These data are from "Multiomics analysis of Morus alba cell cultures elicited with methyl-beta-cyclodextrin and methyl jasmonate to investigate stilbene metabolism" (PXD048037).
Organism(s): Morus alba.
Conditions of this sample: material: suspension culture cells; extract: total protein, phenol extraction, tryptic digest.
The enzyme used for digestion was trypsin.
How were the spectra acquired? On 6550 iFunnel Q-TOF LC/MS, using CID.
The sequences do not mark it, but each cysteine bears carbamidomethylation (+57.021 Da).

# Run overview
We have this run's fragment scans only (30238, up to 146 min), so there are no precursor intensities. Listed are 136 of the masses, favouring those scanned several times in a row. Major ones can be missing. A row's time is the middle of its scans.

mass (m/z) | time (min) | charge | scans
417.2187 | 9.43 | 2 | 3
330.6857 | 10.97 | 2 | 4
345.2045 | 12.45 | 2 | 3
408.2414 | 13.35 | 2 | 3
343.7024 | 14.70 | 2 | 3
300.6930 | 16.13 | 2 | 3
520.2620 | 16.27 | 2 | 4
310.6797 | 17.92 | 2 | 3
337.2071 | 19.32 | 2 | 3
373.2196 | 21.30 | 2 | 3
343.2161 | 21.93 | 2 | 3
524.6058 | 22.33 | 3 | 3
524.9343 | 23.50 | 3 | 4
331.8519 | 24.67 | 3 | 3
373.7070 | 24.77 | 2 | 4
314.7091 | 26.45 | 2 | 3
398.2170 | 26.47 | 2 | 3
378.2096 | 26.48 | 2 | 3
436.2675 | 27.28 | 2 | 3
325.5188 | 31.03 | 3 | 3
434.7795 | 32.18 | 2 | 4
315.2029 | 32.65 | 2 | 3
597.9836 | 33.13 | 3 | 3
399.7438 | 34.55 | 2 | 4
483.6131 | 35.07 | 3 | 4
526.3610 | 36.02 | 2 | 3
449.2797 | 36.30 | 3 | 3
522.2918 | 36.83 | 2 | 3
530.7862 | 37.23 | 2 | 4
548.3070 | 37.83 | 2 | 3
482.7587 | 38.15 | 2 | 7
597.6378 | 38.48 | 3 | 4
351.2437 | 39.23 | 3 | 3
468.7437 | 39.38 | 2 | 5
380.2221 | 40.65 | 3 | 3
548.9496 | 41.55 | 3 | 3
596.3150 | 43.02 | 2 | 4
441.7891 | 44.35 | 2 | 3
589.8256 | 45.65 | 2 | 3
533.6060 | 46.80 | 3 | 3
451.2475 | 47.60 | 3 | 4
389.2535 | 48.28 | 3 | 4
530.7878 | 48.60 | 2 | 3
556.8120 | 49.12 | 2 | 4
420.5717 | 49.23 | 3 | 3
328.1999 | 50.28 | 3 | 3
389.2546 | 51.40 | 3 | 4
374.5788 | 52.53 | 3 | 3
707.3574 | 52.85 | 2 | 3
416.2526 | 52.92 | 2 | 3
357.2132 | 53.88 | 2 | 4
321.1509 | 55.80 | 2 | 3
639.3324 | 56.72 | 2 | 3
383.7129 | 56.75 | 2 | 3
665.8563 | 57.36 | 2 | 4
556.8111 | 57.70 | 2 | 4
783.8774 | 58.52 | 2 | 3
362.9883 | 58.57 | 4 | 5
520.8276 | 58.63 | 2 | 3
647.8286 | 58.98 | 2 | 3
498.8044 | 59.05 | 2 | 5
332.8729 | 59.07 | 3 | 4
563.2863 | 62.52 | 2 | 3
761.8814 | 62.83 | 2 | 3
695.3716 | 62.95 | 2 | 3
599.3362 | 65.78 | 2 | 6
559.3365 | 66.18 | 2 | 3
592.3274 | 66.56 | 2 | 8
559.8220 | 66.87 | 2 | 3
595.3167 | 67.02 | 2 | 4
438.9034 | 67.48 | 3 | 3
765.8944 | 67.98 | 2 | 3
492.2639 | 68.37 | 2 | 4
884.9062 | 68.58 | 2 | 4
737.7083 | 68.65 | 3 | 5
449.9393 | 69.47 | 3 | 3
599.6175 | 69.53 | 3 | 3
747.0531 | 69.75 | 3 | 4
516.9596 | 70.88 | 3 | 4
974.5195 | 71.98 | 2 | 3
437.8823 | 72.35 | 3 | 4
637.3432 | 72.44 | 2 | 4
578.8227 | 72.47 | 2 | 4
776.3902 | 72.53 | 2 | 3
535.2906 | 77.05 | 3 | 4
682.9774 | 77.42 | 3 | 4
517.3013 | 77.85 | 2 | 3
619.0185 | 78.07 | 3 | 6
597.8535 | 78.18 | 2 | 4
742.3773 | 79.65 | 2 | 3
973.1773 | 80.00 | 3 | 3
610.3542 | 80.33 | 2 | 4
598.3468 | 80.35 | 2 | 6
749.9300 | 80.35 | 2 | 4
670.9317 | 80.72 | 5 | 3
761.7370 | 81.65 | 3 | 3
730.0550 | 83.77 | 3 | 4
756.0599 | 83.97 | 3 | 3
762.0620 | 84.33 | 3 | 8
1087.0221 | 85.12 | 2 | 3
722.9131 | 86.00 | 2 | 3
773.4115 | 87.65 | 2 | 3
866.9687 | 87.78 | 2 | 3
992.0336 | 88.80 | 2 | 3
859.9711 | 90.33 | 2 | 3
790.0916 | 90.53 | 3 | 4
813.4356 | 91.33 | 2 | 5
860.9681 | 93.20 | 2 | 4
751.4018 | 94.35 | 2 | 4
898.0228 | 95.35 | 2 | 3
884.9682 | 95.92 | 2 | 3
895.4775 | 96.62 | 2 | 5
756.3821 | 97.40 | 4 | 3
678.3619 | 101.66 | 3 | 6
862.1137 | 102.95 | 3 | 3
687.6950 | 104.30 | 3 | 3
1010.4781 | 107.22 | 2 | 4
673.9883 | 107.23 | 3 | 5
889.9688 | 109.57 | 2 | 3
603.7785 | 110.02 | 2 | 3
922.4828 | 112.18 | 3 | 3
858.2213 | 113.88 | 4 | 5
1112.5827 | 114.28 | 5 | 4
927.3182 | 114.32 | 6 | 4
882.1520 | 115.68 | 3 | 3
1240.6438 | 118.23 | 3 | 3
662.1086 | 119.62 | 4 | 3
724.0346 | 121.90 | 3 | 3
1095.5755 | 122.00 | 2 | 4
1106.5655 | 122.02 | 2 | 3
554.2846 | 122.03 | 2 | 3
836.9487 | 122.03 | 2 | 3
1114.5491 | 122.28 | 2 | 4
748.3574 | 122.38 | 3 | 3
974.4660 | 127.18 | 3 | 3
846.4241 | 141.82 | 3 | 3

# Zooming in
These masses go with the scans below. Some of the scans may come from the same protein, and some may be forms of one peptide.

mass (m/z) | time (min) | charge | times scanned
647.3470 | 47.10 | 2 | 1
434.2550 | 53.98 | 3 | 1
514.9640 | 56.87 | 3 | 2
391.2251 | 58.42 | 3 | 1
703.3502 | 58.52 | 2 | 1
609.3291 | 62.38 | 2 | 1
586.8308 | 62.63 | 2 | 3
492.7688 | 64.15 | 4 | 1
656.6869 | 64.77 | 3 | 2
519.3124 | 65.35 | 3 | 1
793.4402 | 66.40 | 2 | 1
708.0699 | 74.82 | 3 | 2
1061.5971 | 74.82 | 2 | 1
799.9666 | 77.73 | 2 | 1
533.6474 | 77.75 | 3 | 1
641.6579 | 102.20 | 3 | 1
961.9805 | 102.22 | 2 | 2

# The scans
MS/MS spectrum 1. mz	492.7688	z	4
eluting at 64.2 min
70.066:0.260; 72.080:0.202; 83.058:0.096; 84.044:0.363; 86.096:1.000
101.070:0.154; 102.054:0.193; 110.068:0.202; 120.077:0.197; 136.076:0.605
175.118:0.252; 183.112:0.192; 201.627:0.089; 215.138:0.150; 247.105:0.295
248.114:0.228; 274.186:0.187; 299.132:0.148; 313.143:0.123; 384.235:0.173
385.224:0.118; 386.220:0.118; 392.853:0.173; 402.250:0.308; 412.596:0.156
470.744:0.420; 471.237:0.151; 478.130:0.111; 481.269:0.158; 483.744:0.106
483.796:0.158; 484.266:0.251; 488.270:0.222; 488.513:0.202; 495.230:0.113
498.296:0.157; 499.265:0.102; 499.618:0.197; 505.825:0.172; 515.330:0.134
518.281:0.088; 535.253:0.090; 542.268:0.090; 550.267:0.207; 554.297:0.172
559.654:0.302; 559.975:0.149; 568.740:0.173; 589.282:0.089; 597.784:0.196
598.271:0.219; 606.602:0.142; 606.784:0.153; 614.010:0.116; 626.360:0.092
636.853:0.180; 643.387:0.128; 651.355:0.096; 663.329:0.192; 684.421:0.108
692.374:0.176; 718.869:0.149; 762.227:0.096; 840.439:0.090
Best hit: QYYLQHIHELQLQVR, 99%
What each peak is:
70.066:0.260 <?>; 72.080:0.202 <immonium V>; 83.058:0.096 <?>; 84.044:0.363 <immonium E-H2O>; 86.096:1.000 <immonium L/I>
101.070:0.154 <a1>; 102.054:0.193 <immonium E>; 110.068:0.202 <?>; 120.077:0.197 <?>; 136.076:0.605 <immonium Y>
175.118:0.252 <y1>; 183.112:0.192 <?>; 201.627:0.089 <y3++>; 215.138:0.150 <?>; 247.105:0.295 <?>
248.114:0.228 <?>; 274.186:0.187 <y2>; 299.132:0.148 <?>; 313.143:0.123 <?>; 384.235:0.173 <y3-H2O>
385.224:0.118 <y3-NH3>; 386.220:0.118 <?>; 392.853:0.173 <?>; 402.250:0.308 <y3>; 412.596:0.156 <?>
470.744:0.420 <?>; 471.237:0.151 <?>; 478.130:0.111 <?>; 481.269:0.158 <?>; 483.744:0.106 <?>
483.796:0.158 <?>; 484.266:0.251 <?>; 488.270:0.222 <p-H2O++++>; 488.513:0.202 <p-NH3++++>; 495.230:0.113 <?>
498.296:0.157 <y4-NH3>; 499.265:0.102 <?>; 499.618:0.197 <?>; 505.825:0.172 <?>; 515.330:0.134 <y4>
518.281:0.088 <?>; 535.253:0.090 <?>; 542.268:0.090 <b8++>; 550.267:0.207 <b4-H2O>; 554.297:0.172 <?>
559.654:0.302 <y13+++>; 559.975:0.149 <?>; 568.740:0.173 <?>; 589.282:0.089 <?>; 597.784:0.196 <b9-H2O++>
598.271:0.219 <b9-NH3++>; 606.602:0.142 <?>; 606.784:0.153 <b9++>; 614.010:0.116 <y14+++>; 626.360:0.092 <y5-NH3>
636.853:0.180 <y10++>; 643.387:0.128 <y5>; 651.355:0.096 <?>; 663.329:0.192 <b10++>; 684.421:0.108 <?>
692.374:0.176 <y11-NH3++>; 718.869:0.149 <?>; 762.227:0.096 <?>; 840.439:0.090 <?>

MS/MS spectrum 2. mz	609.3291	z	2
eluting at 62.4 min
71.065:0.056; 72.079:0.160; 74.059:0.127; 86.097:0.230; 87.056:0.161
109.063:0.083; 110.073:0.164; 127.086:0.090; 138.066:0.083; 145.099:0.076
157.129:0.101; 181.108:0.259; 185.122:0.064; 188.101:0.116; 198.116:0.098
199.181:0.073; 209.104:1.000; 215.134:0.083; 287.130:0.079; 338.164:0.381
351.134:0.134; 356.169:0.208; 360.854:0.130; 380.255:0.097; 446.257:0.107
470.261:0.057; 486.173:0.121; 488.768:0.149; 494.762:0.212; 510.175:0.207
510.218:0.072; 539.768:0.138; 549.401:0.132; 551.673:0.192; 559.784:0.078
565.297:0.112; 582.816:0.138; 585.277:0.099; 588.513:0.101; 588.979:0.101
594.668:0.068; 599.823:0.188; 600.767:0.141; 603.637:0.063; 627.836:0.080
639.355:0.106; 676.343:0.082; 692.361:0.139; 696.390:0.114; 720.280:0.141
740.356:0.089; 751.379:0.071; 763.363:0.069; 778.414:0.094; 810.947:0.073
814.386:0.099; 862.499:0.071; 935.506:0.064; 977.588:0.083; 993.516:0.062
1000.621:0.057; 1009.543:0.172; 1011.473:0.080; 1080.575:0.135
Best hit: HAFIGLGFAER, 99%
What each peak is:
71.065:0.056 <?>; 72.079:0.160 <?>; 74.059:0.127 <?>; 86.097:0.230 <immonium L/I>; 87.056:0.161 <?>
109.063:0.083 <?>; 110.073:0.164 <immonium H>; 127.086:0.090 <?>; 138.066:0.083 <?>; 145.099:0.076 <?>
157.129:0.101 <?>; 181.108:0.259 <a2>; 185.122:0.064 <?>; 188.101:0.116 <?>; 198.116:0.098 <?>
199.181:0.073 <?>; 209.104:1.000 <b2>; 215.134:0.083 <?>; 287.130:0.079 <y2-NH3>; 338.164:0.381 <b3-H2O>
351.134:0.134 <?>; 356.169:0.208 <b3>; 360.854:0.130 <?>; 380.255:0.097 <?>; 446.257:0.107 <?>
470.261:0.057 <?>; 486.173:0.121 <?>; 488.768:0.149 <?>; 494.762:0.212 <?>; 510.175:0.207 <?>
510.218:0.072 <?>; 539.768:0.138 <?>; 549.401:0.132 <?>; 551.673:0.192 <?>; 559.784:0.078 <?>
565.297:0.112 <?>; 582.816:0.138 <?>; 585.277:0.099 <?>; 588.513:0.101 <?>; 588.979:0.101 <?>
594.668:0.068 <?>; 599.823:0.188 <?>; 600.767:0.141 <?>; 603.637:0.063 <?>; 627.836:0.080 <?>
639.355:0.106 <b6>; 676.343:0.082 <?>; 692.361:0.139 <y6>; 696.390:0.114 <b7>; 720.280:0.141 <?>
740.356:0.089 <?>; 751.379:0.071 <?>; 763.363:0.069 <?>; 778.414:0.094 <?>; 810.947:0.073 <?>
814.386:0.099 <?>; 862.499:0.071 <?>; 935.506:0.064 <?>; 977.588:0.083 <?>; 993.516:0.062 <?>
1000.621:0.057 <?>; 1009.543:0.172 <y9>; 1011.473:0.080 <?>; 1080.575:0.135 <y10>

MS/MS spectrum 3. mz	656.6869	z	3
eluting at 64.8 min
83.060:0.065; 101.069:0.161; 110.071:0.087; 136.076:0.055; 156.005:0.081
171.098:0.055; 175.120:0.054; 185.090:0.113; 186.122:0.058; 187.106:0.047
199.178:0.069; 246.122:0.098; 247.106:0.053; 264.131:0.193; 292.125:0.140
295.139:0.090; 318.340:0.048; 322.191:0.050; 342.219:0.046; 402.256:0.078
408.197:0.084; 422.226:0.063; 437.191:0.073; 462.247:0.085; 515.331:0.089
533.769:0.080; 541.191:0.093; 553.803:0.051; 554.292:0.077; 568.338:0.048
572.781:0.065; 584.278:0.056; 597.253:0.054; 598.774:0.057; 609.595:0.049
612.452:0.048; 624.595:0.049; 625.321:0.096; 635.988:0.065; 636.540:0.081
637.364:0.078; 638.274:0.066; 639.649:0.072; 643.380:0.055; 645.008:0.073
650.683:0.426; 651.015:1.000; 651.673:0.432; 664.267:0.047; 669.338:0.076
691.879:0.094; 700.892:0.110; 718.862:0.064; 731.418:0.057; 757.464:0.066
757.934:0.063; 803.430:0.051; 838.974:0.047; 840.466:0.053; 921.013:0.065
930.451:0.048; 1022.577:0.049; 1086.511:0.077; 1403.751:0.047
The same neutral mass as scan 1, at another charge. Shared peaks include that scan's y1, y4 and y5.
Best hit: QYYLQHIHELQLQVR, 98%
What each peak is:
83.060:0.065 <?>; 101.069:0.161 <?>; 110.071:0.087 <immonium H>; 136.076:0.055 <immonium Y>; 156.005:0.081 <?>
171.098:0.055 <?>; 175.120:0.054 <y1>; 185.090:0.113 <?>; 186.122:0.058 <?>; 187.106:0.047 <?>
199.178:0.069 <?>; 246.122:0.098 <?>; 247.106:0.053 <?>; 264.131:0.193 <a2>; 292.125:0.140 <b2>
295.139:0.090 <?>; 318.340:0.048 <?>; 322.191:0.050 <?>; 342.219:0.046 <?>; 402.256:0.078 <?>
408.197:0.084 <b6-H2O++>; 422.226:0.063 <?>; 437.191:0.073 <?>; 462.247:0.085 <?>; 515.331:0.089 <y4>
533.769:0.080 <b8-NH3++>; 541.191:0.093 <?>; 553.803:0.051 <?>; 554.292:0.077 <?>; 568.338:0.048 <y9++>
572.781:0.065 <?>; 584.278:0.056 <?>; 597.253:0.054 <?>; 598.774:0.057 <?>; 609.595:0.049 <?>
612.452:0.048 <?>; 624.595:0.049 <?>; 625.321:0.096 <?>; 635.988:0.065 <?>; 636.540:0.081 <?>
637.364:0.078 <?>; 638.274:0.066 <?>; 639.649:0.072 <?>; 643.380:0.055 <y5>; 645.008:0.073 <?>
650.683:0.426 <p-H2O+++>; 651.015:1.000 <p-NH3+++>; 651.673:0.432 <?>; 664.267:0.047 <?>; 669.338:0.076 <?>
691.879:0.094 <y11-H2O++>; 700.892:0.110 <y11++>; 718.862:0.064 <b11-NH3++>; 731.418:0.057 <?>; 757.464:0.066 <?>
757.934:0.063 <?>; 803.430:0.051 <?>; 838.974:0.047 <y13++>; 840.466:0.053 <?>; 921.013:0.065 <?>
930.451:0.048 <?>; 1022.577:0.049 <y8>; 1086.511:0.077 <?>; 1403.751:0.047 <?>

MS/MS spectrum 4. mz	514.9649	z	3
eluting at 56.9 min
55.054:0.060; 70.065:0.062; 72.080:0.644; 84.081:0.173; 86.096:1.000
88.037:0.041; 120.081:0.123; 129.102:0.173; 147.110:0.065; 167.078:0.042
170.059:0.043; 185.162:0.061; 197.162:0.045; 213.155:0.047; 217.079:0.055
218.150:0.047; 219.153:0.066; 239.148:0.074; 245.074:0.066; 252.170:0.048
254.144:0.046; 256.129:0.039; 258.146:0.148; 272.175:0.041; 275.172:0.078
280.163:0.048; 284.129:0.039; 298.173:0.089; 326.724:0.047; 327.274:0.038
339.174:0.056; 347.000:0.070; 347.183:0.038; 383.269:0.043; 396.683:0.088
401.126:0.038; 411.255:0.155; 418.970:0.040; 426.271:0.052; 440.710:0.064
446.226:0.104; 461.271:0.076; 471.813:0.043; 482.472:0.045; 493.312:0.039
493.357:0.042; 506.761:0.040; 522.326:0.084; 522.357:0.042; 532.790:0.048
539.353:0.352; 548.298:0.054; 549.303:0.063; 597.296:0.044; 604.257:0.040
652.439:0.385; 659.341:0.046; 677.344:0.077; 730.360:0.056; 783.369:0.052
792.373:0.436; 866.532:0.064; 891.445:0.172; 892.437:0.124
Best hit: KLPSILVDESSVQK, 99%
What each peak is:
55.054:0.060 <?>; 70.065:0.062 <immonium P>; 72.080:0.644 <immonium V>; 84.081:0.173 <immonium K-NH3>; 86.096:1.000 <immonium L/I>
88.037:0.041 <?>; 120.081:0.123 <?>; 129.102:0.173 <y1-H2O>; 147.110:0.065 <?>; 167.078:0.042 <?>
170.059:0.043 <?>; 185.162:0.061 <?>; 197.162:0.045 <?>; 213.155:0.047 <?>; 217.079:0.055 <?>
218.150:0.047 <?>; 219.153:0.066 <?>; 239.148:0.074 <?>; 245.074:0.066 <DE internal>; 252.170:0.048 <?>
254.144:0.046 <?>; 256.129:0.039 <?>; 258.146:0.148 <y2-NH3>; 272.175:0.041 <?>; 275.172:0.078 <y2>
280.163:0.048 <LPS-H2O internal>; 284.129:0.039 <?>; 298.173:0.089 <LPS internal>; 326.724:0.047 <b6++>; 327.274:0.038 <?>
339.174:0.056 <y6++>; 347.000:0.070 <?>; 347.183:0.038 <?>; 383.269:0.043 <?>; 396.683:0.088 <y7++>
401.126:0.038 <?>; 411.255:0.155 <?>; 418.970:0.040 <?>; 426.271:0.052 <b4>; 440.710:0.064 <?>
446.226:0.104 <y8++>; 461.271:0.076 <y4>; 471.813:0.043 <?>; 482.472:0.045 <?>; 493.312:0.039 <?>
493.357:0.042 <?>; 506.761:0.040 <?>; 522.326:0.084 <b5-NH3>; 522.357:0.042 <?>; 532.790:0.048 <?>
539.353:0.352 <b5>; 548.298:0.054 <y5>; 549.303:0.063 <?>; 597.296:0.044 <?>; 604.257:0.040 <?>
652.439:0.385 <b6>; 659.341:0.046 <y6-H2O>; 677.344:0.077 <y6>; 730.360:0.056 <?>; 783.369:0.052 <?>
792.373:0.436 <y7>; 866.532:0.064 <b8>; 891.445:0.172 <y8>; 892.437:0.124 <?>

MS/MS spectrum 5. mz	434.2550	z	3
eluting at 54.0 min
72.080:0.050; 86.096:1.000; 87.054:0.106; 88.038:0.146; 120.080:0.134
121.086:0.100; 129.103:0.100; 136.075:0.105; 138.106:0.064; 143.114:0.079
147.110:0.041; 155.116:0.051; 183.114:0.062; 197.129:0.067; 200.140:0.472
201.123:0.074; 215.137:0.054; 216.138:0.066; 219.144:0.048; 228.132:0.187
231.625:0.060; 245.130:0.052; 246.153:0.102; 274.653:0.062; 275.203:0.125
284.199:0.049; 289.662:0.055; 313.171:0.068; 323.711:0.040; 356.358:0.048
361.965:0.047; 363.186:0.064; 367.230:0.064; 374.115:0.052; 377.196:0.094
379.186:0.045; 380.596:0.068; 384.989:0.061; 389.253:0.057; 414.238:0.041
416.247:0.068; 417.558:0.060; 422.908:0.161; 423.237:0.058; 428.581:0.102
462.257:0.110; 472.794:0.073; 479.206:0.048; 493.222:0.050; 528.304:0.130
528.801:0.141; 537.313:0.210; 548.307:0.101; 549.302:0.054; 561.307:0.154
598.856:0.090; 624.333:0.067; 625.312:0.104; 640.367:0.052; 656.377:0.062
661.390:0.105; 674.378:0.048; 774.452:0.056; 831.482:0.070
Best hit: NIEIGIIGTDKK, 99%
What each peak is:
72.080:0.050 <?>; 86.096:1.000 <immonium L/I>; 87.054:0.106 <a1>; 88.038:0.146 <immonium D>; 120.080:0.134 <?>
121.086:0.100 <?>; 129.103:0.100 <?>; 136.075:0.105 <?>; 138.106:0.064 <y2++>; 143.114:0.079 <?>
147.110:0.041 <y1>; 155.116:0.051 <?>; 183.114:0.062 <?>; 197.129:0.067 <?>; 200.140:0.472 <a2>
201.123:0.074 <?>; 215.137:0.054 <?>; 216.138:0.066 <?>; 219.144:0.048 <?>; 228.132:0.187 <b2>
231.625:0.060 <?>; 245.130:0.052 <?>; 246.153:0.102 <?>; 274.653:0.062 <y5++>; 275.203:0.125 <y2>
284.199:0.049 <?>; 289.662:0.055 <?>; 313.171:0.068 <?>; 323.711:0.040 <?>; 356.358:0.048 <?>
361.965:0.047 <?>; 363.186:0.064 <?>; 367.230:0.064 <?>; 374.115:0.052 <?>; 377.196:0.094 <?>
379.186:0.045 <?>; 380.596:0.068 <?>; 384.989:0.061 <?>; 389.253:0.057 <?>; 414.238:0.041 <?>
416.247:0.068 <y8++>; 417.558:0.060 <?>; 422.908:0.161 <?>; 423.237:0.058 <?>; 428.581:0.102 <p-NH3+++>
462.257:0.110 <?>; 472.794:0.073 <y9++>; 479.206:0.048 <?>; 493.222:0.050 <?>; 528.304:0.130 <y10-H2O++>
528.801:0.141 <y10-NH3++>; 537.313:0.210 <y10++>; 548.307:0.101 <y5>; 549.302:0.054 <?>; 561.307:0.154 <?>
598.856:0.090 <?>; 624.333:0.067 <?>; 625.312:0.104 <?>; 640.367:0.052 <b6>; 656.377:0.062 <?>
661.390:0.105 <y6>; 674.378:0.048 <?>; 774.452:0.056 <y7>; 831.482:0.070 <y8>

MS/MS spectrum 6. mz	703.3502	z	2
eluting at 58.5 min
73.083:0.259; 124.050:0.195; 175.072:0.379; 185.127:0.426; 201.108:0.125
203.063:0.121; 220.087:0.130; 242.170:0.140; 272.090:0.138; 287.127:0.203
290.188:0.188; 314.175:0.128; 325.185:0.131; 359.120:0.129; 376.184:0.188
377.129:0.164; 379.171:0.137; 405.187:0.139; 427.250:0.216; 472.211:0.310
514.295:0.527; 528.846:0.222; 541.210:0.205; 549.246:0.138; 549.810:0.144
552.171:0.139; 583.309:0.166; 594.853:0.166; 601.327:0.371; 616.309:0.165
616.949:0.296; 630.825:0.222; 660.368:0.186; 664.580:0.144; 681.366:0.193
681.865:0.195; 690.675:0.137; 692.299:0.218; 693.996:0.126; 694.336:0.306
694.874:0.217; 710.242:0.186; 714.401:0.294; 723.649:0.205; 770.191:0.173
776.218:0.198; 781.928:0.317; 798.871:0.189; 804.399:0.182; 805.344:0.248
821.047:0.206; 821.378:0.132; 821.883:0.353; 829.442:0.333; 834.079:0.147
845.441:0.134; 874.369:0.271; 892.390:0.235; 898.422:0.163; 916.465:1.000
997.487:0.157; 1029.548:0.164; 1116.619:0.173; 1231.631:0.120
Best hit: SSDSLSDLSPLER, 90%
What each peak is:
73.083:0.259 <?>; 124.050:0.195 <?>; 175.072:0.379 <b2>; 185.127:0.426 <?>; 201.108:0.125 <?>
203.063:0.121 <?>; 220.087:0.130 <?>; 242.170:0.140 <?>; 272.090:0.138 <b3-H2O>; 287.127:0.203 <?>
290.188:0.188 <?>; 314.175:0.128 <?>; 325.185:0.131 <?>; 359.120:0.129 <b4-H2O>; 376.184:0.188 <?>
377.129:0.164 <b4>; 379.171:0.137 <?>; 405.187:0.139 <?>; 427.250:0.216 <?>; 472.211:0.310 <b5-H2O>
514.295:0.527 <y4>; 528.846:0.222 <?>; 541.210:0.205 <?>; 549.246:0.138 <?>; 549.810:0.144 <?>
552.171:0.139 <?>; 583.309:0.166 <y5-H2O>; 594.853:0.166 <?>; 601.327:0.371 <y5>; 616.309:0.165 <y11++>
616.949:0.296 <?>; 630.825:0.222 <?>; 660.368:0.186 <?>; 664.580:0.144 <?>; 681.366:0.193 <?>
681.865:0.195 <?>; 690.675:0.137 <?>; 692.299:0.218 <?>; 693.996:0.126 <?>; 694.336:0.306 <p-H2O++>
694.874:0.217 <?>; 710.242:0.186 <?>; 714.401:0.294 <y6>; 723.649:0.205 <?>; 770.191:0.173 <?>
776.218:0.198 <?>; 781.928:0.317 <?>; 798.871:0.189 <?>; 804.399:0.182 <?>; 805.344:0.248 <b8>
821.047:0.206 <?>; 821.378:0.132 <?>; 821.883:0.353 <?>; 829.442:0.333 <y7>; 834.079:0.147 <?>
845.441:0.134 <?>; 874.369:0.271 <b9-H2O>; 892.390:0.235 <b9>; 898.422:0.163 <?>; 916.465:1.000 <y8>
997.487:0.157 <?>; 1029.548:0.164 <y9>; 1116.619:0.173 <?>; 1231.631:0.120 <y11>

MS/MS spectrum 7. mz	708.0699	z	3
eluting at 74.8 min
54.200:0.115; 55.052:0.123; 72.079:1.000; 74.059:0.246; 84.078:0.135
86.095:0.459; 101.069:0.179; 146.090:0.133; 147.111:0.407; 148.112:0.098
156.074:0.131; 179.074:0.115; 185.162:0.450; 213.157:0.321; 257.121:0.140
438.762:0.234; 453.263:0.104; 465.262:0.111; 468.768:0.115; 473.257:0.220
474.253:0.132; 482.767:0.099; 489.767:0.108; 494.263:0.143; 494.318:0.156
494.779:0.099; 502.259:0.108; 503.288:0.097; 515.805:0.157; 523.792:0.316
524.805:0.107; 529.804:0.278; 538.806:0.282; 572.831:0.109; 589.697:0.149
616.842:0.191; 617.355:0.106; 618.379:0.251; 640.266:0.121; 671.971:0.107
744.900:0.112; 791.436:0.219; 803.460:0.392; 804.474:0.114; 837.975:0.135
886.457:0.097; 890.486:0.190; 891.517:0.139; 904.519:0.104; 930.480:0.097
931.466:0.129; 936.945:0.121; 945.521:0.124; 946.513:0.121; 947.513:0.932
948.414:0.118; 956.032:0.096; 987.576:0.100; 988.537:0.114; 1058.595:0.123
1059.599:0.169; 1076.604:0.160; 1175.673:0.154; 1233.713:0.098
Best hit: LVQIEHALTAVGSGQTSLGIK, 99%
What each peak is:
54.200:0.115 <?>; 55.052:0.123 <?>; 72.079:1.000 <immonium V>; 74.059:0.246 <y1++>; 84.078:0.135 <?>
86.095:0.459 <immonium L/I>; 101.069:0.179 <immonium Q>; 146.090:0.133 <?>; 147.111:0.407 <y1>; 148.112:0.098 <?>
156.074:0.131 <?>; 179.074:0.115 <?>; 185.162:0.450 <a2>; 213.157:0.321 <b2>; 257.121:0.140 <?>
438.762:0.234 <?>; 453.263:0.104 <?>; 465.262:0.111 <?>; 468.768:0.115 <?>; 473.257:0.220 <?>
474.253:0.132 <y10++>; 482.767:0.099 <?>; 489.767:0.108 <?>; 494.263:0.143 <?>; 494.318:0.156 <?>
494.779:0.099 <b9-NH3++>; 502.259:0.108 <?>; 503.288:0.097 <b9++>; 515.805:0.157 <?>; 523.792:0.316 <y11++>
524.805:0.107 <?>; 529.804:0.278 <b10-H2O++>; 538.806:0.282 <b10++>; 572.831:0.109 <?>; 589.697:0.149 <?>
616.842:0.191 <b12++>; 617.355:0.106 <?>; 618.379:0.251 <y6>; 640.266:0.121 <?>; 671.971:0.107 <?>
744.900:0.112 <?>; 791.436:0.219 <b7>; 803.460:0.392 <y8>; 804.474:0.114 <?>; 837.975:0.135 <?>
886.457:0.097 <?>; 890.486:0.190 <y9>; 891.517:0.139 <?>; 904.519:0.104 <b8>; 930.480:0.097 <y10-NH3>
931.466:0.129 <?>; 936.945:0.121 <?>; 945.521:0.124 <?>; 946.513:0.121 <y19-H2O++>; 947.513:0.932 <y10>
948.414:0.118 <?>; 956.032:0.096 <?>; 987.576:0.100 <?>; 988.537:0.114 <b20++>; 1058.595:0.123 <b10-H2O>
1059.599:0.169 <?>; 1076.604:0.160 <b10>; 1175.673:0.154 <b11>; 1233.713:0.098 <?>

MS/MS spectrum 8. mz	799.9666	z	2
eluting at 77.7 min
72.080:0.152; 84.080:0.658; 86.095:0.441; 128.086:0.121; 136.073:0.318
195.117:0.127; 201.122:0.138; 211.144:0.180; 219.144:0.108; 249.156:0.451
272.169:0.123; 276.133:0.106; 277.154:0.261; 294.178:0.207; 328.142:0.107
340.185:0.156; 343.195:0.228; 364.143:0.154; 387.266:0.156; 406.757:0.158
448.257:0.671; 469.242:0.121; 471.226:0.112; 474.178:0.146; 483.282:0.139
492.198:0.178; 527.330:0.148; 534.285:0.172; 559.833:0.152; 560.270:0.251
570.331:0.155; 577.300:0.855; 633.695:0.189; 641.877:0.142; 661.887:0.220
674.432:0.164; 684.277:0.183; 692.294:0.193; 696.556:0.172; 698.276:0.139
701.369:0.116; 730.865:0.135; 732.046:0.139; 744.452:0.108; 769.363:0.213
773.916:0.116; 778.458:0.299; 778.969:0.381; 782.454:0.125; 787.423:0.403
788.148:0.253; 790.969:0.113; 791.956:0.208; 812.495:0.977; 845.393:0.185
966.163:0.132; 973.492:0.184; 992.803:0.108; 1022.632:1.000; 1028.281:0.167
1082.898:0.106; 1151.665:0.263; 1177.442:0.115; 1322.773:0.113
Best hit: LYK[Carbamyl]EPIPVTQLVR, 40%; something else, 60%
What each peak is:
72.080:0.152 <immonium V>; 84.080:0.658 <?>; 86.095:0.441 <immonium L/I>; 128.086:0.121 <?>; 136.073:0.318 <immonium Y>
195.117:0.127 <?>; 201.122:0.138 <VT internal>; 211.144:0.180 <PI internal>; 219.144:0.108 <?>; 249.156:0.451 <a2>
272.169:0.123 <?>; 276.133:0.106 <?>; 277.154:0.261 <b2>; 294.178:0.207 <?>; 328.142:0.107 <?>
340.185:0.156 <EPI internal>; 343.195:0.228 <TQL internal>; 364.143:0.154 <?>; 387.266:0.156 <y3>; 406.757:0.158 <y7++>
448.257:0.671 <b3>; 469.242:0.121 <?>; 471.226:0.112 <?>; 474.178:0.146 <?>; 483.282:0.139 <b8-H2O++>
492.198:0.178 <?>; 527.330:0.148 <?>; 534.285:0.172 <b9-NH3++>; 559.833:0.152 <?>; 560.270:0.251 <b4-NH3>
570.331:0.155 <?>; 577.300:0.855 <b4>; 633.695:0.189 <?>; 641.877:0.142 <?>; 661.887:0.220 <y11++>
674.432:0.164 <?>; 684.277:0.183 <?>; 692.294:0.193 <?>; 696.556:0.172 <?>; 698.276:0.139 <?>
701.369:0.116 <?>; 730.865:0.135 <?>; 732.046:0.139 <?>; 744.452:0.108 <?>; 769.363:0.213 <?>
773.916:0.116 <?>; 778.458:0.299 <?>; 778.969:0.381 <?>; 782.454:0.125 <?>; 787.423:0.403 <b6>
788.148:0.253 <?>; 790.969:0.113 <p-H2O++>; 791.956:0.208 <?>; 812.495:0.977 <y7>; 845.393:0.185 <?>
966.163:0.132 <?>; 973.492:0.184 <?>; 992.803:0.108 <?>; 1022.632:1.000 <y9>; 1028.281:0.167 <?>
1082.898:0.106 <?>; 1151.665:0.263 <y10>; 1177.442:0.115 <?>; 1322.773:0.113 <y11>

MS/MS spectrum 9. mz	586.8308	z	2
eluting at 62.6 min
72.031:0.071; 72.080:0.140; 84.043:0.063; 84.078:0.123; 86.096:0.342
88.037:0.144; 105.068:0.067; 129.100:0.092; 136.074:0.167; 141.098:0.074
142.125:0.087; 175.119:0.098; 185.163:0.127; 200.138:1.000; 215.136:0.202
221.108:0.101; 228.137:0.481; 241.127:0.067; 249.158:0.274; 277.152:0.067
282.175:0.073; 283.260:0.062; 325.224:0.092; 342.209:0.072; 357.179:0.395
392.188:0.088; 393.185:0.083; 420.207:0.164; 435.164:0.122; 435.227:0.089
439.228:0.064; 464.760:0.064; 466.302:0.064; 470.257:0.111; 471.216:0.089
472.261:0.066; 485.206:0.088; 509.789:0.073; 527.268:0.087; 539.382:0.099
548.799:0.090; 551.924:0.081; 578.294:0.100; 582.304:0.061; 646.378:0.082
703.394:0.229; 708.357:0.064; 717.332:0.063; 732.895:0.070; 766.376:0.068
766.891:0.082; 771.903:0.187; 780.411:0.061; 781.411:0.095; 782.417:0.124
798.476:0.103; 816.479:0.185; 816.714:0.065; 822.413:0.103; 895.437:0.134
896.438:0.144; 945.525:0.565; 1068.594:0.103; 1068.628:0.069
Relative to scan 5, this peptide measures about 128.10 Da lighter. Recurring here: that scan's b2. Shifted by that mass: scan 5's y5 to 420.207 (y4 here), y8 to 703.394 (y7 here).
Best hit: NIEIGIIGTDK, 99%
What each peak is:
72.031:0.071 <?>; 72.080:0.140 <?>; 84.043:0.063 <immonium E-H2O>; 84.078:0.123 <?>; 86.096:0.342 <immonium L/I>
88.037:0.144 <?>; 105.068:0.067 <?>; 129.100:0.092 <y1-H2O>; 136.074:0.167 <?>; 141.098:0.074 <?>
142.125:0.087 <?>; 175.119:0.098 <?>; 185.163:0.127 <?>; 200.138:1.000 <a2>; 215.136:0.202 <?>
221.108:0.101 <?>; 228.137:0.481 <b2>; 241.127:0.067 <?>; 249.158:0.274 <?>; 277.152:0.067 <?>
282.175:0.073 <?>; 283.260:0.062 <?>; 325.224:0.092 <?>; 342.209:0.072 <?>; 357.179:0.395 <b3>
392.188:0.088 <?>; 393.185:0.083 <?>; 420.207:0.164 <y4>; 435.164:0.122 <?>; 435.227:0.089 <?>
439.228:0.064 <?>; 464.760:0.064 <y9-NH3++>; 466.302:0.064 <?>; 470.257:0.111 <b4>; 471.216:0.089 <?>
472.261:0.066 <?>; 485.206:0.088 <?>; 509.789:0.073 <?>; 527.268:0.087 <?>; 539.382:0.099 <?>
548.799:0.090 <?>; 551.924:0.081 <?>; 578.294:0.100 <?>; 582.304:0.061 <?>; 646.378:0.082 <y6>
703.394:0.229 <y7>; 708.357:0.064 <?>; 717.332:0.063 <?>; 732.895:0.070 <?>; 766.376:0.068 <?>
766.891:0.082 <?>; 771.903:0.187 <?>; 780.411:0.061 <?>; 781.411:0.095 <?>; 782.417:0.124 <?>
798.476:0.103 <y8-H2O>; 816.479:0.185 <y8>; 816.714:0.065 <?>; 822.413:0.103 <?>; 895.437:0.134 <?>
896.438:0.144 <?>; 945.525:0.565 <y9>; 1068.594:0.103 <?>; 1068.628:0.069 <?>

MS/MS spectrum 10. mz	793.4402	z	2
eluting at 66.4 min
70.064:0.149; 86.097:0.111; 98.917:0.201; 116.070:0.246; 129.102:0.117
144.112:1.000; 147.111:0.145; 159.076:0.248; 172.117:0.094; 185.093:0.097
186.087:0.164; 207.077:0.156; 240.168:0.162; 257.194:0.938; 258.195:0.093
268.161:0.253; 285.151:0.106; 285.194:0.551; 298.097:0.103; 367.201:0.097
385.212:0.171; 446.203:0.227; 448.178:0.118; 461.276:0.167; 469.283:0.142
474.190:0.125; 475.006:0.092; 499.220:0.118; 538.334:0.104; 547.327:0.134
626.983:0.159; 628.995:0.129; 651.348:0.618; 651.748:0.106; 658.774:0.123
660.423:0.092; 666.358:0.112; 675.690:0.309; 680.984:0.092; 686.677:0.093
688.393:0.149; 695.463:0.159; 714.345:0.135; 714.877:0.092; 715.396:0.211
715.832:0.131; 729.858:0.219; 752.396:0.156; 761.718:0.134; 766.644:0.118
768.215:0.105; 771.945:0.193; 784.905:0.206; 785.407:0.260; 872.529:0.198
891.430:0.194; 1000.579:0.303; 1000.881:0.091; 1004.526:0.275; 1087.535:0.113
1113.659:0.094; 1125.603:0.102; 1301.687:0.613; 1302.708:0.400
Best hit: unidentified

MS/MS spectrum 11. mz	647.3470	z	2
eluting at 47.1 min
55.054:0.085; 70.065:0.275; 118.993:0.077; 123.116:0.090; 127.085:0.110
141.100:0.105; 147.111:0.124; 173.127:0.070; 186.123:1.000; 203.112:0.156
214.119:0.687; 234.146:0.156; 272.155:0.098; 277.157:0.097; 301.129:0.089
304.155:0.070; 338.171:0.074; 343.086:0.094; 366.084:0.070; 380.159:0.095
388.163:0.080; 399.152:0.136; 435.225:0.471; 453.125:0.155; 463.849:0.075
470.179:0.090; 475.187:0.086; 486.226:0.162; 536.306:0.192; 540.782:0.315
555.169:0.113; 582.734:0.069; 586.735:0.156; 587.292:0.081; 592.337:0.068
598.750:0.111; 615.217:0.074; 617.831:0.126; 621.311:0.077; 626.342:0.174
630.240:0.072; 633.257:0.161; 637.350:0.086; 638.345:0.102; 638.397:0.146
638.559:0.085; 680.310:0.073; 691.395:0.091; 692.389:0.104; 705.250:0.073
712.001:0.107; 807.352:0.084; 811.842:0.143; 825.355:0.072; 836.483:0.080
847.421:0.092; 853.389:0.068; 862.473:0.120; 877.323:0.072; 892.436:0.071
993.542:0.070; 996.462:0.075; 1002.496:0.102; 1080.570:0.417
Best hit: NVSNAK[Carbamyl]TFLEK, 65%; something else, 35%
What each peak is:
55.054:0.085 <?>; 70.065:0.275 <?>; 118.993:0.077 <?>; 123.116:0.090 <?>; 127.085:0.110 <?>
141.100:0.105 <?>; 147.111:0.124 <y1>; 173.127:0.070 <?>; 186.123:1.000 <a2>; 203.112:0.156 <?>
214.119:0.687 <b2>; 234.146:0.156 <?>; 272.155:0.098 <?>; 277.157:0.097 <?>; 301.129:0.089 <?>
304.155:0.070 <?>; 338.171:0.074 <?>; 343.086:0.094 <?>; 366.084:0.070 <?>; 380.159:0.095 <?>
388.163:0.080 <?>; 399.152:0.136 <?>; 435.225:0.471 <?>; 453.125:0.155 <?>; 463.849:0.075 <?>
470.179:0.090 <?>; 475.187:0.086 <?>; 486.226:0.162 <b5>; 536.306:0.192 <y4>; 540.782:0.315 <y9++>
555.169:0.113 <?>; 582.734:0.069 <?>; 586.735:0.156 <?>; 587.292:0.081 <?>; 592.337:0.068 <?>
598.750:0.111 <?>; 615.217:0.074 <?>; 617.831:0.126 <?>; 621.311:0.077 <?>; 626.342:0.174 <?>
630.240:0.072 <?>; 633.257:0.161 <?>; 637.350:0.086 <y5>; 638.345:0.102 <p-H2O++>; 638.397:0.146 <?>
638.559:0.085 <?>; 680.310:0.073 <?>; 691.395:0.091 <?>; 692.389:0.104 <?>; 705.250:0.073 <?>
712.001:0.107 <?>; 807.352:0.084 <?>; 811.842:0.143 <?>; 825.355:0.072 <?>; 836.483:0.080 <?>
847.421:0.092 <?>; 853.389:0.068 <?>; 862.473:0.120 <y7-NH3>; 877.323:0.072 <?>; 892.436:0.071 <?>
993.542:0.070 <y8>; 996.462:0.075 <?>; 1002.496:0.102 <?>; 1080.570:0.417 <y9>

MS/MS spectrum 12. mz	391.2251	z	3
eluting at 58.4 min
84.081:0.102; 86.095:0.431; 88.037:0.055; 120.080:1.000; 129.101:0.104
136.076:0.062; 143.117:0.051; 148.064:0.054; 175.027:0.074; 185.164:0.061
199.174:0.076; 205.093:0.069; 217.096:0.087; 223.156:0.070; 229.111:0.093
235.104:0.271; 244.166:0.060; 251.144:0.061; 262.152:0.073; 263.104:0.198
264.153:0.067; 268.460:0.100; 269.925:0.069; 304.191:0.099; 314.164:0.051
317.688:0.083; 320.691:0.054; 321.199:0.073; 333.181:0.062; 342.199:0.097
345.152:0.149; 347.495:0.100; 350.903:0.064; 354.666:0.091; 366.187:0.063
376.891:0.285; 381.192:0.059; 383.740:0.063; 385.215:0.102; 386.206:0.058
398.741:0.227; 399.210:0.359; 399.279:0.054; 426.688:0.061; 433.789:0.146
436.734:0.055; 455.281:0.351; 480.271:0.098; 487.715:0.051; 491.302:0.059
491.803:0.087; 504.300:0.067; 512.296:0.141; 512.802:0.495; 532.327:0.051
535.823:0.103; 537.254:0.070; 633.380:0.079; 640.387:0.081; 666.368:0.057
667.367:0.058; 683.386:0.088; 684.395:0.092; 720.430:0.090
Best hit: FDILK[Carbamyl]IHSR, 90%
What each peak is:
84.081:0.102 <?>; 86.095:0.431 <immonium L/I>; 88.037:0.055 <?>; 120.080:1.000 <immonium F>; 129.101:0.104 <?>
136.076:0.062 <?>; 143.117:0.051 <?>; 148.064:0.054 <?>; 175.027:0.074 <?>; 185.164:0.061 <?>
199.174:0.076 <?>; 205.093:0.069 <?>; 217.096:0.087 <?>; 223.156:0.070 <?>; 229.111:0.093 <?>
235.104:0.271 <a2>; 244.166:0.060 <?>; 251.144:0.061 <?>; 262.152:0.073 <y2>; 263.104:0.198 <b2>
264.153:0.067 <?>; 268.460:0.100 <?>; 269.925:0.069 <?>; 304.191:0.099 <?>; 314.164:0.051 <?>
317.688:0.083 <?>; 320.691:0.054 <?>; 321.199:0.073 <?>; 333.181:0.062 <?>; 342.199:0.097 <y5++>
345.152:0.149 <?>; 347.495:0.100 <?>; 350.903:0.064 <?>; 354.666:0.091 <?>; 366.187:0.063 <?>
376.891:0.285 <?>; 381.192:0.059 <y3-H2O>; 383.740:0.063 <?>; 385.215:0.102 <p-H2O+++>; 386.206:0.058 <?>
398.741:0.227 <y6++>; 399.210:0.359 <y3>; 399.279:0.054 <?>; 426.688:0.061 <?>; 433.789:0.146 <?>
436.734:0.055 <?>; 455.281:0.351 <y7++>; 480.271:0.098 <?>; 487.715:0.051 <?>; 491.302:0.059 <?>
491.803:0.087 <?>; 504.300:0.067 <?>; 512.296:0.141 <y4>; 512.802:0.495 <y8++>; 532.327:0.051 <?>
535.823:0.103 <?>; 537.254:0.070 <?>; 633.380:0.079 <?>; 640.387:0.081 <?>; 666.368:0.057 <y5-NH3>
667.367:0.058 <?>; 683.386:0.088 <y5>; 684.395:0.092 <?>; 720.430:0.090 <?>

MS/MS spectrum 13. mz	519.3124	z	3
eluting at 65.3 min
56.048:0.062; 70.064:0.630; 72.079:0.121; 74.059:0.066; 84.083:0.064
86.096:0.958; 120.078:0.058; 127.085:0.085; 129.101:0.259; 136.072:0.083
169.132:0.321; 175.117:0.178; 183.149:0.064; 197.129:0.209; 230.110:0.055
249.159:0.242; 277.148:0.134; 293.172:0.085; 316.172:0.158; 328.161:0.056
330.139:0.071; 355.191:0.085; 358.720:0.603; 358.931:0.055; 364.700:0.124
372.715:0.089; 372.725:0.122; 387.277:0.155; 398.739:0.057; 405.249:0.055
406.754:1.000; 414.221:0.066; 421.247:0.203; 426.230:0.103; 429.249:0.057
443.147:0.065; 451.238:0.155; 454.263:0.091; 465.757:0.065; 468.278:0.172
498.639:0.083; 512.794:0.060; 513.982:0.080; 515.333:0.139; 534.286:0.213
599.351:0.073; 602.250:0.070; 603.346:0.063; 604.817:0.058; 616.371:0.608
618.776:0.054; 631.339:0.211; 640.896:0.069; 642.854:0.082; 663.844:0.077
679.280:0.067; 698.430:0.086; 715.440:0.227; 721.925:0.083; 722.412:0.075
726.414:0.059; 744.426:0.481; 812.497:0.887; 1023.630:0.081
Best hit: LYKEPIPVTQLVR, 99%
What each peak is:
56.048:0.062 <?>; 70.064:0.630 <immonium P>; 72.079:0.121 <immonium V>; 74.059:0.066 <immonium T>; 84.083:0.064 <?>
86.096:0.958 <immonium L/I>; 120.078:0.058 <?>; 127.085:0.085 <?>; 129.101:0.259 <?>; 136.072:0.083 <?>
169.132:0.321 <PV-CO internal>; 175.117:0.178 <y1>; 183.149:0.064 <?>; 197.129:0.209 <PV internal>; 230.110:0.055 <?>
249.159:0.242 <a2>; 277.148:0.134 <?>; 293.172:0.085 <?>; 316.172:0.158 <b5++>; 328.161:0.056 <?>
330.139:0.071 <?>; 355.191:0.085 <?>; 358.720:0.603 <?>; 358.931:0.055 <?>; 364.700:0.124 <?>
372.715:0.089 <b6++>; 372.725:0.122 <?>; 387.277:0.155 <y3>; 398.739:0.057 <?>; 405.249:0.055 <b3>
406.754:1.000 <y7++>; 414.221:0.066 <?>; 421.247:0.203 <b7++>; 426.230:0.103 <PVTQ internal>; 429.249:0.057 <?>
443.147:0.065 <?>; 451.238:0.155 <?>; 454.263:0.091 <?>; 465.757:0.065 <?>; 468.278:0.172 <KEPI internal>
498.639:0.083 <?>; 512.794:0.060 <b9-NH3++>; 513.982:0.080 <?>; 515.333:0.139 <y4>; 534.286:0.213 <b4>
599.351:0.073 <y5-NH3>; 602.250:0.070 <?>; 603.346:0.063 <a5>; 604.817:0.058 <?>; 616.371:0.608 <y5>
618.776:0.054 <?>; 631.339:0.211 <b5>; 640.896:0.069 <?>; 642.854:0.082 <?>; 663.844:0.077 <?>
679.280:0.067 <?>; 698.430:0.086 <y6-NH3>; 715.440:0.227 <y6>; 721.925:0.083 <y12++>; 722.412:0.075 <?>
726.414:0.059 <b6-H2O>; 744.426:0.481 <b6>; 812.497:0.887 <y7>; 1023.630:0.081 <?>

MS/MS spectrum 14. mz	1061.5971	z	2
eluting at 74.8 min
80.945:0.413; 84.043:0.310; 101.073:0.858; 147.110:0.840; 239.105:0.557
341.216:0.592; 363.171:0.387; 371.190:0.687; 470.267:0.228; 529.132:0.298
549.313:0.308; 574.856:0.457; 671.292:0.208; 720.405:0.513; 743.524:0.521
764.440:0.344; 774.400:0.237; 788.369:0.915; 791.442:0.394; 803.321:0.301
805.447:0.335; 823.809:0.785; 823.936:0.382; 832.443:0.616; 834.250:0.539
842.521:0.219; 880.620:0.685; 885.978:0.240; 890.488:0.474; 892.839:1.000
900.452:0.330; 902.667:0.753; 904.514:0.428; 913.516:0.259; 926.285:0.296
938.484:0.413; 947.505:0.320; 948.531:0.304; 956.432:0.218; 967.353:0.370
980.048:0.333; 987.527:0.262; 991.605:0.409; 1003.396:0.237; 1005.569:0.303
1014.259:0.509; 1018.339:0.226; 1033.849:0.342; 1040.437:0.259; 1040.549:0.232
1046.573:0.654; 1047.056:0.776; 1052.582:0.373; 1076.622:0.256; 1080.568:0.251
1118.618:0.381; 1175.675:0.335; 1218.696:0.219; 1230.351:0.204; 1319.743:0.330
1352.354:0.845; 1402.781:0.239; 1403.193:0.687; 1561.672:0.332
The same neutral mass as scan 7, at another charge and at about the same time. Recurring here: that scan's b7, b8, b10, b11, y1, y9 and y10.
Best hit: LVQIEHALTAVGSGQTSLGIK, 99%
What each peak is:
80.945:0.413 <?>; 84.043:0.310 <immonium E-H2O>; 101.073:0.858 <?>; 147.110:0.840 <y1>; 239.105:0.557 <?>
341.216:0.592 <b3>; 363.171:0.387 <?>; 371.190:0.687 <QIE internal>; 470.267:0.228 <?>; 529.132:0.298 <?>
549.313:0.308 <?>; 574.856:0.457 <?>; 671.292:0.208 <?>; 720.405:0.513 <b6>; 743.524:0.521 <?>
764.440:0.344 <?>; 774.400:0.237 <b7-NH3>; 788.369:0.915 <?>; 791.442:0.394 <b7>; 803.321:0.301 <?>
805.447:0.335 <?>; 823.809:0.785 <?>; 823.936:0.382 <?>; 832.443:0.616 <?>; 834.250:0.539 <?>
842.521:0.219 <?>; 880.620:0.685 <?>; 885.978:0.240 <?>; 890.488:0.474 <y9>; 892.839:1.000 <?>
900.452:0.330 <?>; 902.667:0.753 <?>; 904.514:0.428 <b8>; 913.516:0.259 <?>; 926.285:0.296 <?>
938.484:0.413 <?>; 947.505:0.320 <y10>; 948.531:0.304 <?>; 956.432:0.218 <?>; 967.353:0.370 <?>
980.048:0.333 <b20-NH3++>; 987.527:0.262 <?>; 991.605:0.409 <?>; 1003.396:0.237 <?>; 1005.569:0.303 <b9>
1014.259:0.509 <?>; 1018.339:0.226 <?>; 1033.849:0.342 <?>; 1040.437:0.259 <?>; 1040.549:0.232 <?>
1046.573:0.654 <y11>; 1047.056:0.776 <?>; 1052.582:0.373 <p-H2O++>; 1076.622:0.256 <b10>; 1080.568:0.251 <?>
1118.618:0.381 <?>; 1175.675:0.335 <b11>; 1218.696:0.219 <?>; 1230.351:0.204 <?>; 1319.743:0.330 <b13>
1352.354:0.845 <?>; 1402.781:0.239 <y15>; 1403.193:0.687 <?>; 1561.672:0.332 <?>

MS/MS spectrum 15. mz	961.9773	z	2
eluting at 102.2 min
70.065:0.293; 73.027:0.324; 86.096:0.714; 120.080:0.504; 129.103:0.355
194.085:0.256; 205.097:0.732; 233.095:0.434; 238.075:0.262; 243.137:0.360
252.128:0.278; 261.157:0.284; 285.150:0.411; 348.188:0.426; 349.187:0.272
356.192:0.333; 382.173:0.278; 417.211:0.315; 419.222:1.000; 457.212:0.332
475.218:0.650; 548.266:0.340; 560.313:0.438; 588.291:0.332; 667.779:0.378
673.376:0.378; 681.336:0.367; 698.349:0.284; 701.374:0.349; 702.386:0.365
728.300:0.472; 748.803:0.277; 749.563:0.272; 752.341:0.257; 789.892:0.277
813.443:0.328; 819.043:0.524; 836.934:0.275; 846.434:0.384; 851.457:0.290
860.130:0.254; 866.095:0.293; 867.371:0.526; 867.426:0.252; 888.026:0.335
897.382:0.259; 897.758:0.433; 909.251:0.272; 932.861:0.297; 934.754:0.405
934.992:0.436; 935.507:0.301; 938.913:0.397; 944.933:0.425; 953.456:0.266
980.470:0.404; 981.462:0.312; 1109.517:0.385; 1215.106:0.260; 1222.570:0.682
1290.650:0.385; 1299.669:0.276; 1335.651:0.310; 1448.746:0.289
Best hit: TMLELLNQLDGFEASNK, 99%
What each peak is:
70.065:0.293 <?>; 73.027:0.324 <?>; 86.096:0.714 <immonium L/I>; 120.080:0.504 <immonium F>; 129.103:0.355 <y1-H2O>
194.085:0.256 <?>; 205.097:0.732 <a2>; 233.095:0.434 <b2>; 238.075:0.262 <?>; 243.137:0.360 <?>
252.128:0.278 <?>; 261.157:0.284 <y2>; 285.150:0.411 <?>; 348.188:0.426 <y3>; 349.187:0.272 <?>
356.192:0.333 <LNQ internal>; 382.173:0.278 <?>; 417.211:0.315 <?>; 419.222:1.000 <y4>; 457.212:0.332 <b4-H2O>
475.218:0.650 <b4>; 548.266:0.340 <y5>; 560.313:0.438 <?>; 588.291:0.332 <?>; 667.779:0.378 <?>
673.376:0.378 <?>; 681.336:0.367 <?>; 698.349:0.284 <?>; 701.374:0.349 <?>; 702.386:0.365 <?>
728.300:0.472 <?>; 748.803:0.277 <?>; 749.563:0.272 <?>; 752.341:0.257 <?>; 789.892:0.277 <?>
813.443:0.328 <?>; 819.043:0.524 <?>; 836.934:0.275 <y15-H2O++>; 846.434:0.384 <?>; 851.457:0.290 <?>
860.130:0.254 <?>; 866.095:0.293 <?>; 867.371:0.526 <y8>; 867.426:0.252 <?>; 888.026:0.335 <?>
897.382:0.259 <?>; 897.758:0.433 <?>; 909.251:0.272 <?>; 932.861:0.297 <?>; 934.754:0.405 <?>
934.992:0.436 <?>; 935.507:0.301 <?>; 938.913:0.397 <?>; 944.933:0.425 <?>; 953.456:0.266 <p-NH3++>
980.470:0.404 <y9>; 981.462:0.312 <?>; 1109.517:0.385 <?>; 1215.106:0.260 <?>; 1222.570:0.682 <y11>
1290.650:0.385 <?>; 1299.669:0.276 <?>; 1335.651:0.310 <y12>; 1448.746:0.289 <y13>

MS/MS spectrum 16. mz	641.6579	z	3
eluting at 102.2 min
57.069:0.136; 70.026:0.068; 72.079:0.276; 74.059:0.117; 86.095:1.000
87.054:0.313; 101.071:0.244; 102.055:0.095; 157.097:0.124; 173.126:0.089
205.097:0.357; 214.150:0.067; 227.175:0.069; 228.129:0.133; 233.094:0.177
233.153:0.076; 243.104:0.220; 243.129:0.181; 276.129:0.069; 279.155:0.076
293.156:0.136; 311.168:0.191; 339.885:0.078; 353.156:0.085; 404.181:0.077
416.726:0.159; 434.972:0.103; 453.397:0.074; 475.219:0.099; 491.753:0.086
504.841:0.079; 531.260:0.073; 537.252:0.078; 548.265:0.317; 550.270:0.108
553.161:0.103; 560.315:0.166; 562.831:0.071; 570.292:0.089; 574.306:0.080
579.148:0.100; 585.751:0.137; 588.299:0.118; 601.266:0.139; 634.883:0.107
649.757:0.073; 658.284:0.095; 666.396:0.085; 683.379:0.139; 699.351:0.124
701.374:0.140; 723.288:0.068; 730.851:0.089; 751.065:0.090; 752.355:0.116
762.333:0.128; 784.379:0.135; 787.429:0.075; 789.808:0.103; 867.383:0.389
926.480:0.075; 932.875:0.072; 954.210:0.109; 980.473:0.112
Same neutral mass as scan 15, in a different charge state and at about the same time. Recurring here: scan 15's b2, b4, y5, y8 and y9.
Best hit: TMLELLNQLDGFEASNK, 90%
What each peak is:
57.069:0.136 <?>; 70.026:0.068 <?>; 72.079:0.276 <?>; 74.059:0.117 <immonium T>; 86.095:1.000 <immonium L/I>
87.054:0.313 <immonium N>; 101.071:0.244 <immonium Q>; 102.055:0.095 <immonium E>; 157.097:0.124 <?>; 173.126:0.089 <?>
205.097:0.357 <a2>; 214.150:0.067 <?>; 227.175:0.069 <?>; 228.129:0.133 <?>; 233.094:0.177 <b2>
233.153:0.076 <?>; 243.104:0.220 <?>; 243.129:0.181 <?>; 276.129:0.069 <?>; 279.155:0.076 <?>
293.156:0.136 <?>; 311.168:0.191 <?>; 339.885:0.078 <?>; 353.156:0.085 <?>; 404.181:0.077 <?>
416.726:0.159 <?>; 434.972:0.103 <?>; 453.397:0.074 <?>; 475.219:0.099 <b4>; 491.753:0.086 <?>
504.841:0.079 <?>; 531.260:0.073 <?>; 537.252:0.078 <?>; 548.265:0.317 <y5>; 550.270:0.108 <?>
553.161:0.103 <?>; 560.315:0.166 <?>; 562.831:0.071 <?>; 570.292:0.089 <b5-H2O>; 574.306:0.080 <?>
579.148:0.100 <?>; 585.751:0.137 <?>; 588.299:0.118 <b5>; 601.266:0.139 <?>; 634.883:0.107 <?>
649.757:0.073 <?>; 658.284:0.095 <?>; 666.396:0.085 <?>; 683.379:0.139 <b6-H2O>; 699.351:0.124 <?>
701.374:0.140 <?>; 723.288:0.068 <?>; 730.851:0.089 <?>; 751.065:0.090 <?>; 752.355:0.116 <y7>
762.333:0.128 <?>; 784.379:0.135 <?>; 787.429:0.075 <?>; 789.808:0.103 <?>; 867.383:0.389 <y8>
926.480:0.075 <?>; 932.875:0.072 <?>; 954.210:0.109 <?>; 980.473:0.112 <y9>

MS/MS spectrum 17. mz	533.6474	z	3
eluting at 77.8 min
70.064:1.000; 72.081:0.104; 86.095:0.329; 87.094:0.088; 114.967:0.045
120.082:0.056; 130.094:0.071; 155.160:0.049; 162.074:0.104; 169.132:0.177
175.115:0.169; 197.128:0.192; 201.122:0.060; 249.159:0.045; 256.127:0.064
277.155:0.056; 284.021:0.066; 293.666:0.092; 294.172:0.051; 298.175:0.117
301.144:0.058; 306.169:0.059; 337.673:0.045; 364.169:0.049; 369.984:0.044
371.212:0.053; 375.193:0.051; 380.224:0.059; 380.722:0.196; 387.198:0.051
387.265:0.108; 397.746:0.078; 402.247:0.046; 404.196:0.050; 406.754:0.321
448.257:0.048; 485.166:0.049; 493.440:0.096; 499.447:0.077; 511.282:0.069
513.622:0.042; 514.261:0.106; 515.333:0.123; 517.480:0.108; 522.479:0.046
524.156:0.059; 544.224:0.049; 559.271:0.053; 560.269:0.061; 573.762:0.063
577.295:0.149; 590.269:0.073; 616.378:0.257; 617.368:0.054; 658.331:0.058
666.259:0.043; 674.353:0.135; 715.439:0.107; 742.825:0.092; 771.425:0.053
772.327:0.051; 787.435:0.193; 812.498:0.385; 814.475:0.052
Against scan 13, this peptide measures about 43.00 Da heavier. Recurring here: that scan's y1, y4, y5, y6, y7 and y7++. Moved by the same mass, divided by the ion's charge: that scan's b3 to 448.257, b4 to 577.295, b5 to 674.353, b5++ to 337.673, b6 to 787.435.
Best hit: LYK[Carbamyl]EPIPVTQLVR, 70%; [Carbamyl]-LYKEPIPVTQLVR, 15%; something else, 15%
What each peak is (top candidate):
70.064:1.000 <immonium P>; 72.081:0.104 <immonium V>; 86.095:0.329 <immonium L/I>; 87.094:0.088 <?>; 114.967:0.045 <?>
120.082:0.056 <?>; 130.094:0.071 <?>; 155.160:0.049 <?>; 162.074:0.104 <?>; 169.132:0.177 <PV-CO internal>
175.115:0.169 <y1>; 197.128:0.192 <PV internal>; 201.122:0.060 <VT internal>; 249.159:0.045 <a2>; 256.127:0.064 <?>
277.155:0.056 <b2>; 284.021:0.066 <?>; 293.666:0.092 <?>; 294.172:0.051 <?>; 298.175:0.117 <PVT internal>
301.144:0.058 <?>; 306.169:0.059 <?>; 337.673:0.045 <b5++>; 364.169:0.049 <?>; 369.984:0.044 <?>
371.212:0.053 <?>; 375.193:0.051 <?>; 380.224:0.059 <?>; 380.722:0.196 <?>; 387.198:0.051 <?>
387.265:0.108 <y3>; 397.746:0.078 <y7-H2O++>; 402.247:0.046 <?>; 404.196:0.050 <?>; 406.754:0.321 <y7++>
448.257:0.048 <b3>; 485.166:0.049 <?>; 493.440:0.096 <?>; 499.447:0.077 <?>; 511.282:0.069 <?>
513.622:0.042 <?>; 514.261:0.106 <?>; 515.333:0.123 <y4>; 517.480:0.108 <?>; 522.479:0.046 <?>
524.156:0.059 <?>; 544.224:0.049 <?>; 559.271:0.053 <?>; 560.269:0.061 <b4-NH3>; 573.762:0.063 <?>
577.295:0.149 <b4>; 590.269:0.073 <?>; 616.378:0.257 <y5>; 617.368:0.054 <?>; 658.331:0.058 <?>
666.259:0.043 <?>; 674.353:0.135 <b5>; 715.439:0.107 <y6>; 742.825:0.092 <?>; 771.425:0.053 <?>
772.327:0.051 <?>; 787.435:0.193 <b6>; 812.498:0.385 <y7>; 814.475:0.052 <?>

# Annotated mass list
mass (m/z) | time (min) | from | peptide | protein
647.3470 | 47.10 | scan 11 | NVSNAK[Carbamyl]TFLEK (uncertain) | Proteasome subunit alpha type (W9R4F2), if the peptide is right
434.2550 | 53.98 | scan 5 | NIEIGIIGTDKK | Proteasome subunit alpha type (W9R4F2)
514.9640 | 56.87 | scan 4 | KLPSILVDESSVQK | Proteasome subunit alpha type (W9R4F2)
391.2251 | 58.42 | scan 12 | FDILK[Carbamyl]IHSR | 26S protease regulatory subunit 8-A-like protein (W9RJE4)
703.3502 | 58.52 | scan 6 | SSDSLSDLSPLER | NECAP PHear domain-containing protein (W9RFB8)
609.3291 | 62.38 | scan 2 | HAFIGLGFAER | NECAP PHear domain-containing protein (W9RFB8)
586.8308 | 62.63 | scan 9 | NIEIGIIGTDK | Proteasome subunit alpha type (W9R4F2)
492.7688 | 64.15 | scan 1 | QYYLQHIHELQLQVR | 26S protease regulatory subunit 8-A-like protein (W9RJE4)
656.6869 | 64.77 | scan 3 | QYYLQHIHELQLQVR | 26S protease regulatory subunit 8-A-like protein (W9RJE4)
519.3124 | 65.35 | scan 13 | LYKEPIPVTQLVR | Proteasome subunit alpha type (W9R4F2)
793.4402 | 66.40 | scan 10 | no label | -
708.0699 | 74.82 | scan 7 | LVQIEHALTAVGSGQTSLGIK | Proteasome subunit alpha type (W9R4F2)
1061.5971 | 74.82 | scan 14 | LVQIEHALTAVGSGQTSLGIK | Proteasome subunit alpha type (W9R4F2)
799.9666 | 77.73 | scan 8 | LYK[Carbamyl]EPIPVTQLVR (only a guess) | Proteasome subunit alpha type (W9R4F2), if the peptide is right
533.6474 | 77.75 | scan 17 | LYK[Carbamyl]EPIPVTQLVR (site uncertain) | Proteasome subunit alpha type (W9R4F2)
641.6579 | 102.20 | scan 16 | TMLELLNQLDGFEASNK | 26S protease regulatory subunit 8-A-like protein (W9RJE4)
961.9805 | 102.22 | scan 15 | TMLELLNQLDGFEASNK | 26S protease regulatory subunit 8-A-like protein (W9RJE4)

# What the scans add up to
- Scans 1, 3, 12, 15 and 16: 3 peptides of 26S protease regulatory subunit 8-A-like protein (L484_025637, W9RJE4, Morus notabilis). These scans cover residues 33-47, 284-300 and 338-346 of its 397 residues.
- Scans 2 and 6: 2 peptides of NECAP PHear domain-containing protein (L484_005644, W9RFB8, Morus notabilis). These scans cover residues 106-116 and 244-256 of its 277 residues.
- Scans 4, 5, 7, 9, 13, 14 and 17: 5 peptides of Proteasome subunit alpha type (L484_009634, W9R4F2, Morus notabilis). These scans cover residues 19-39, 51-64, 100-112 and 207-218 of its 238 residues. Scans 8 and 11 may belong here too.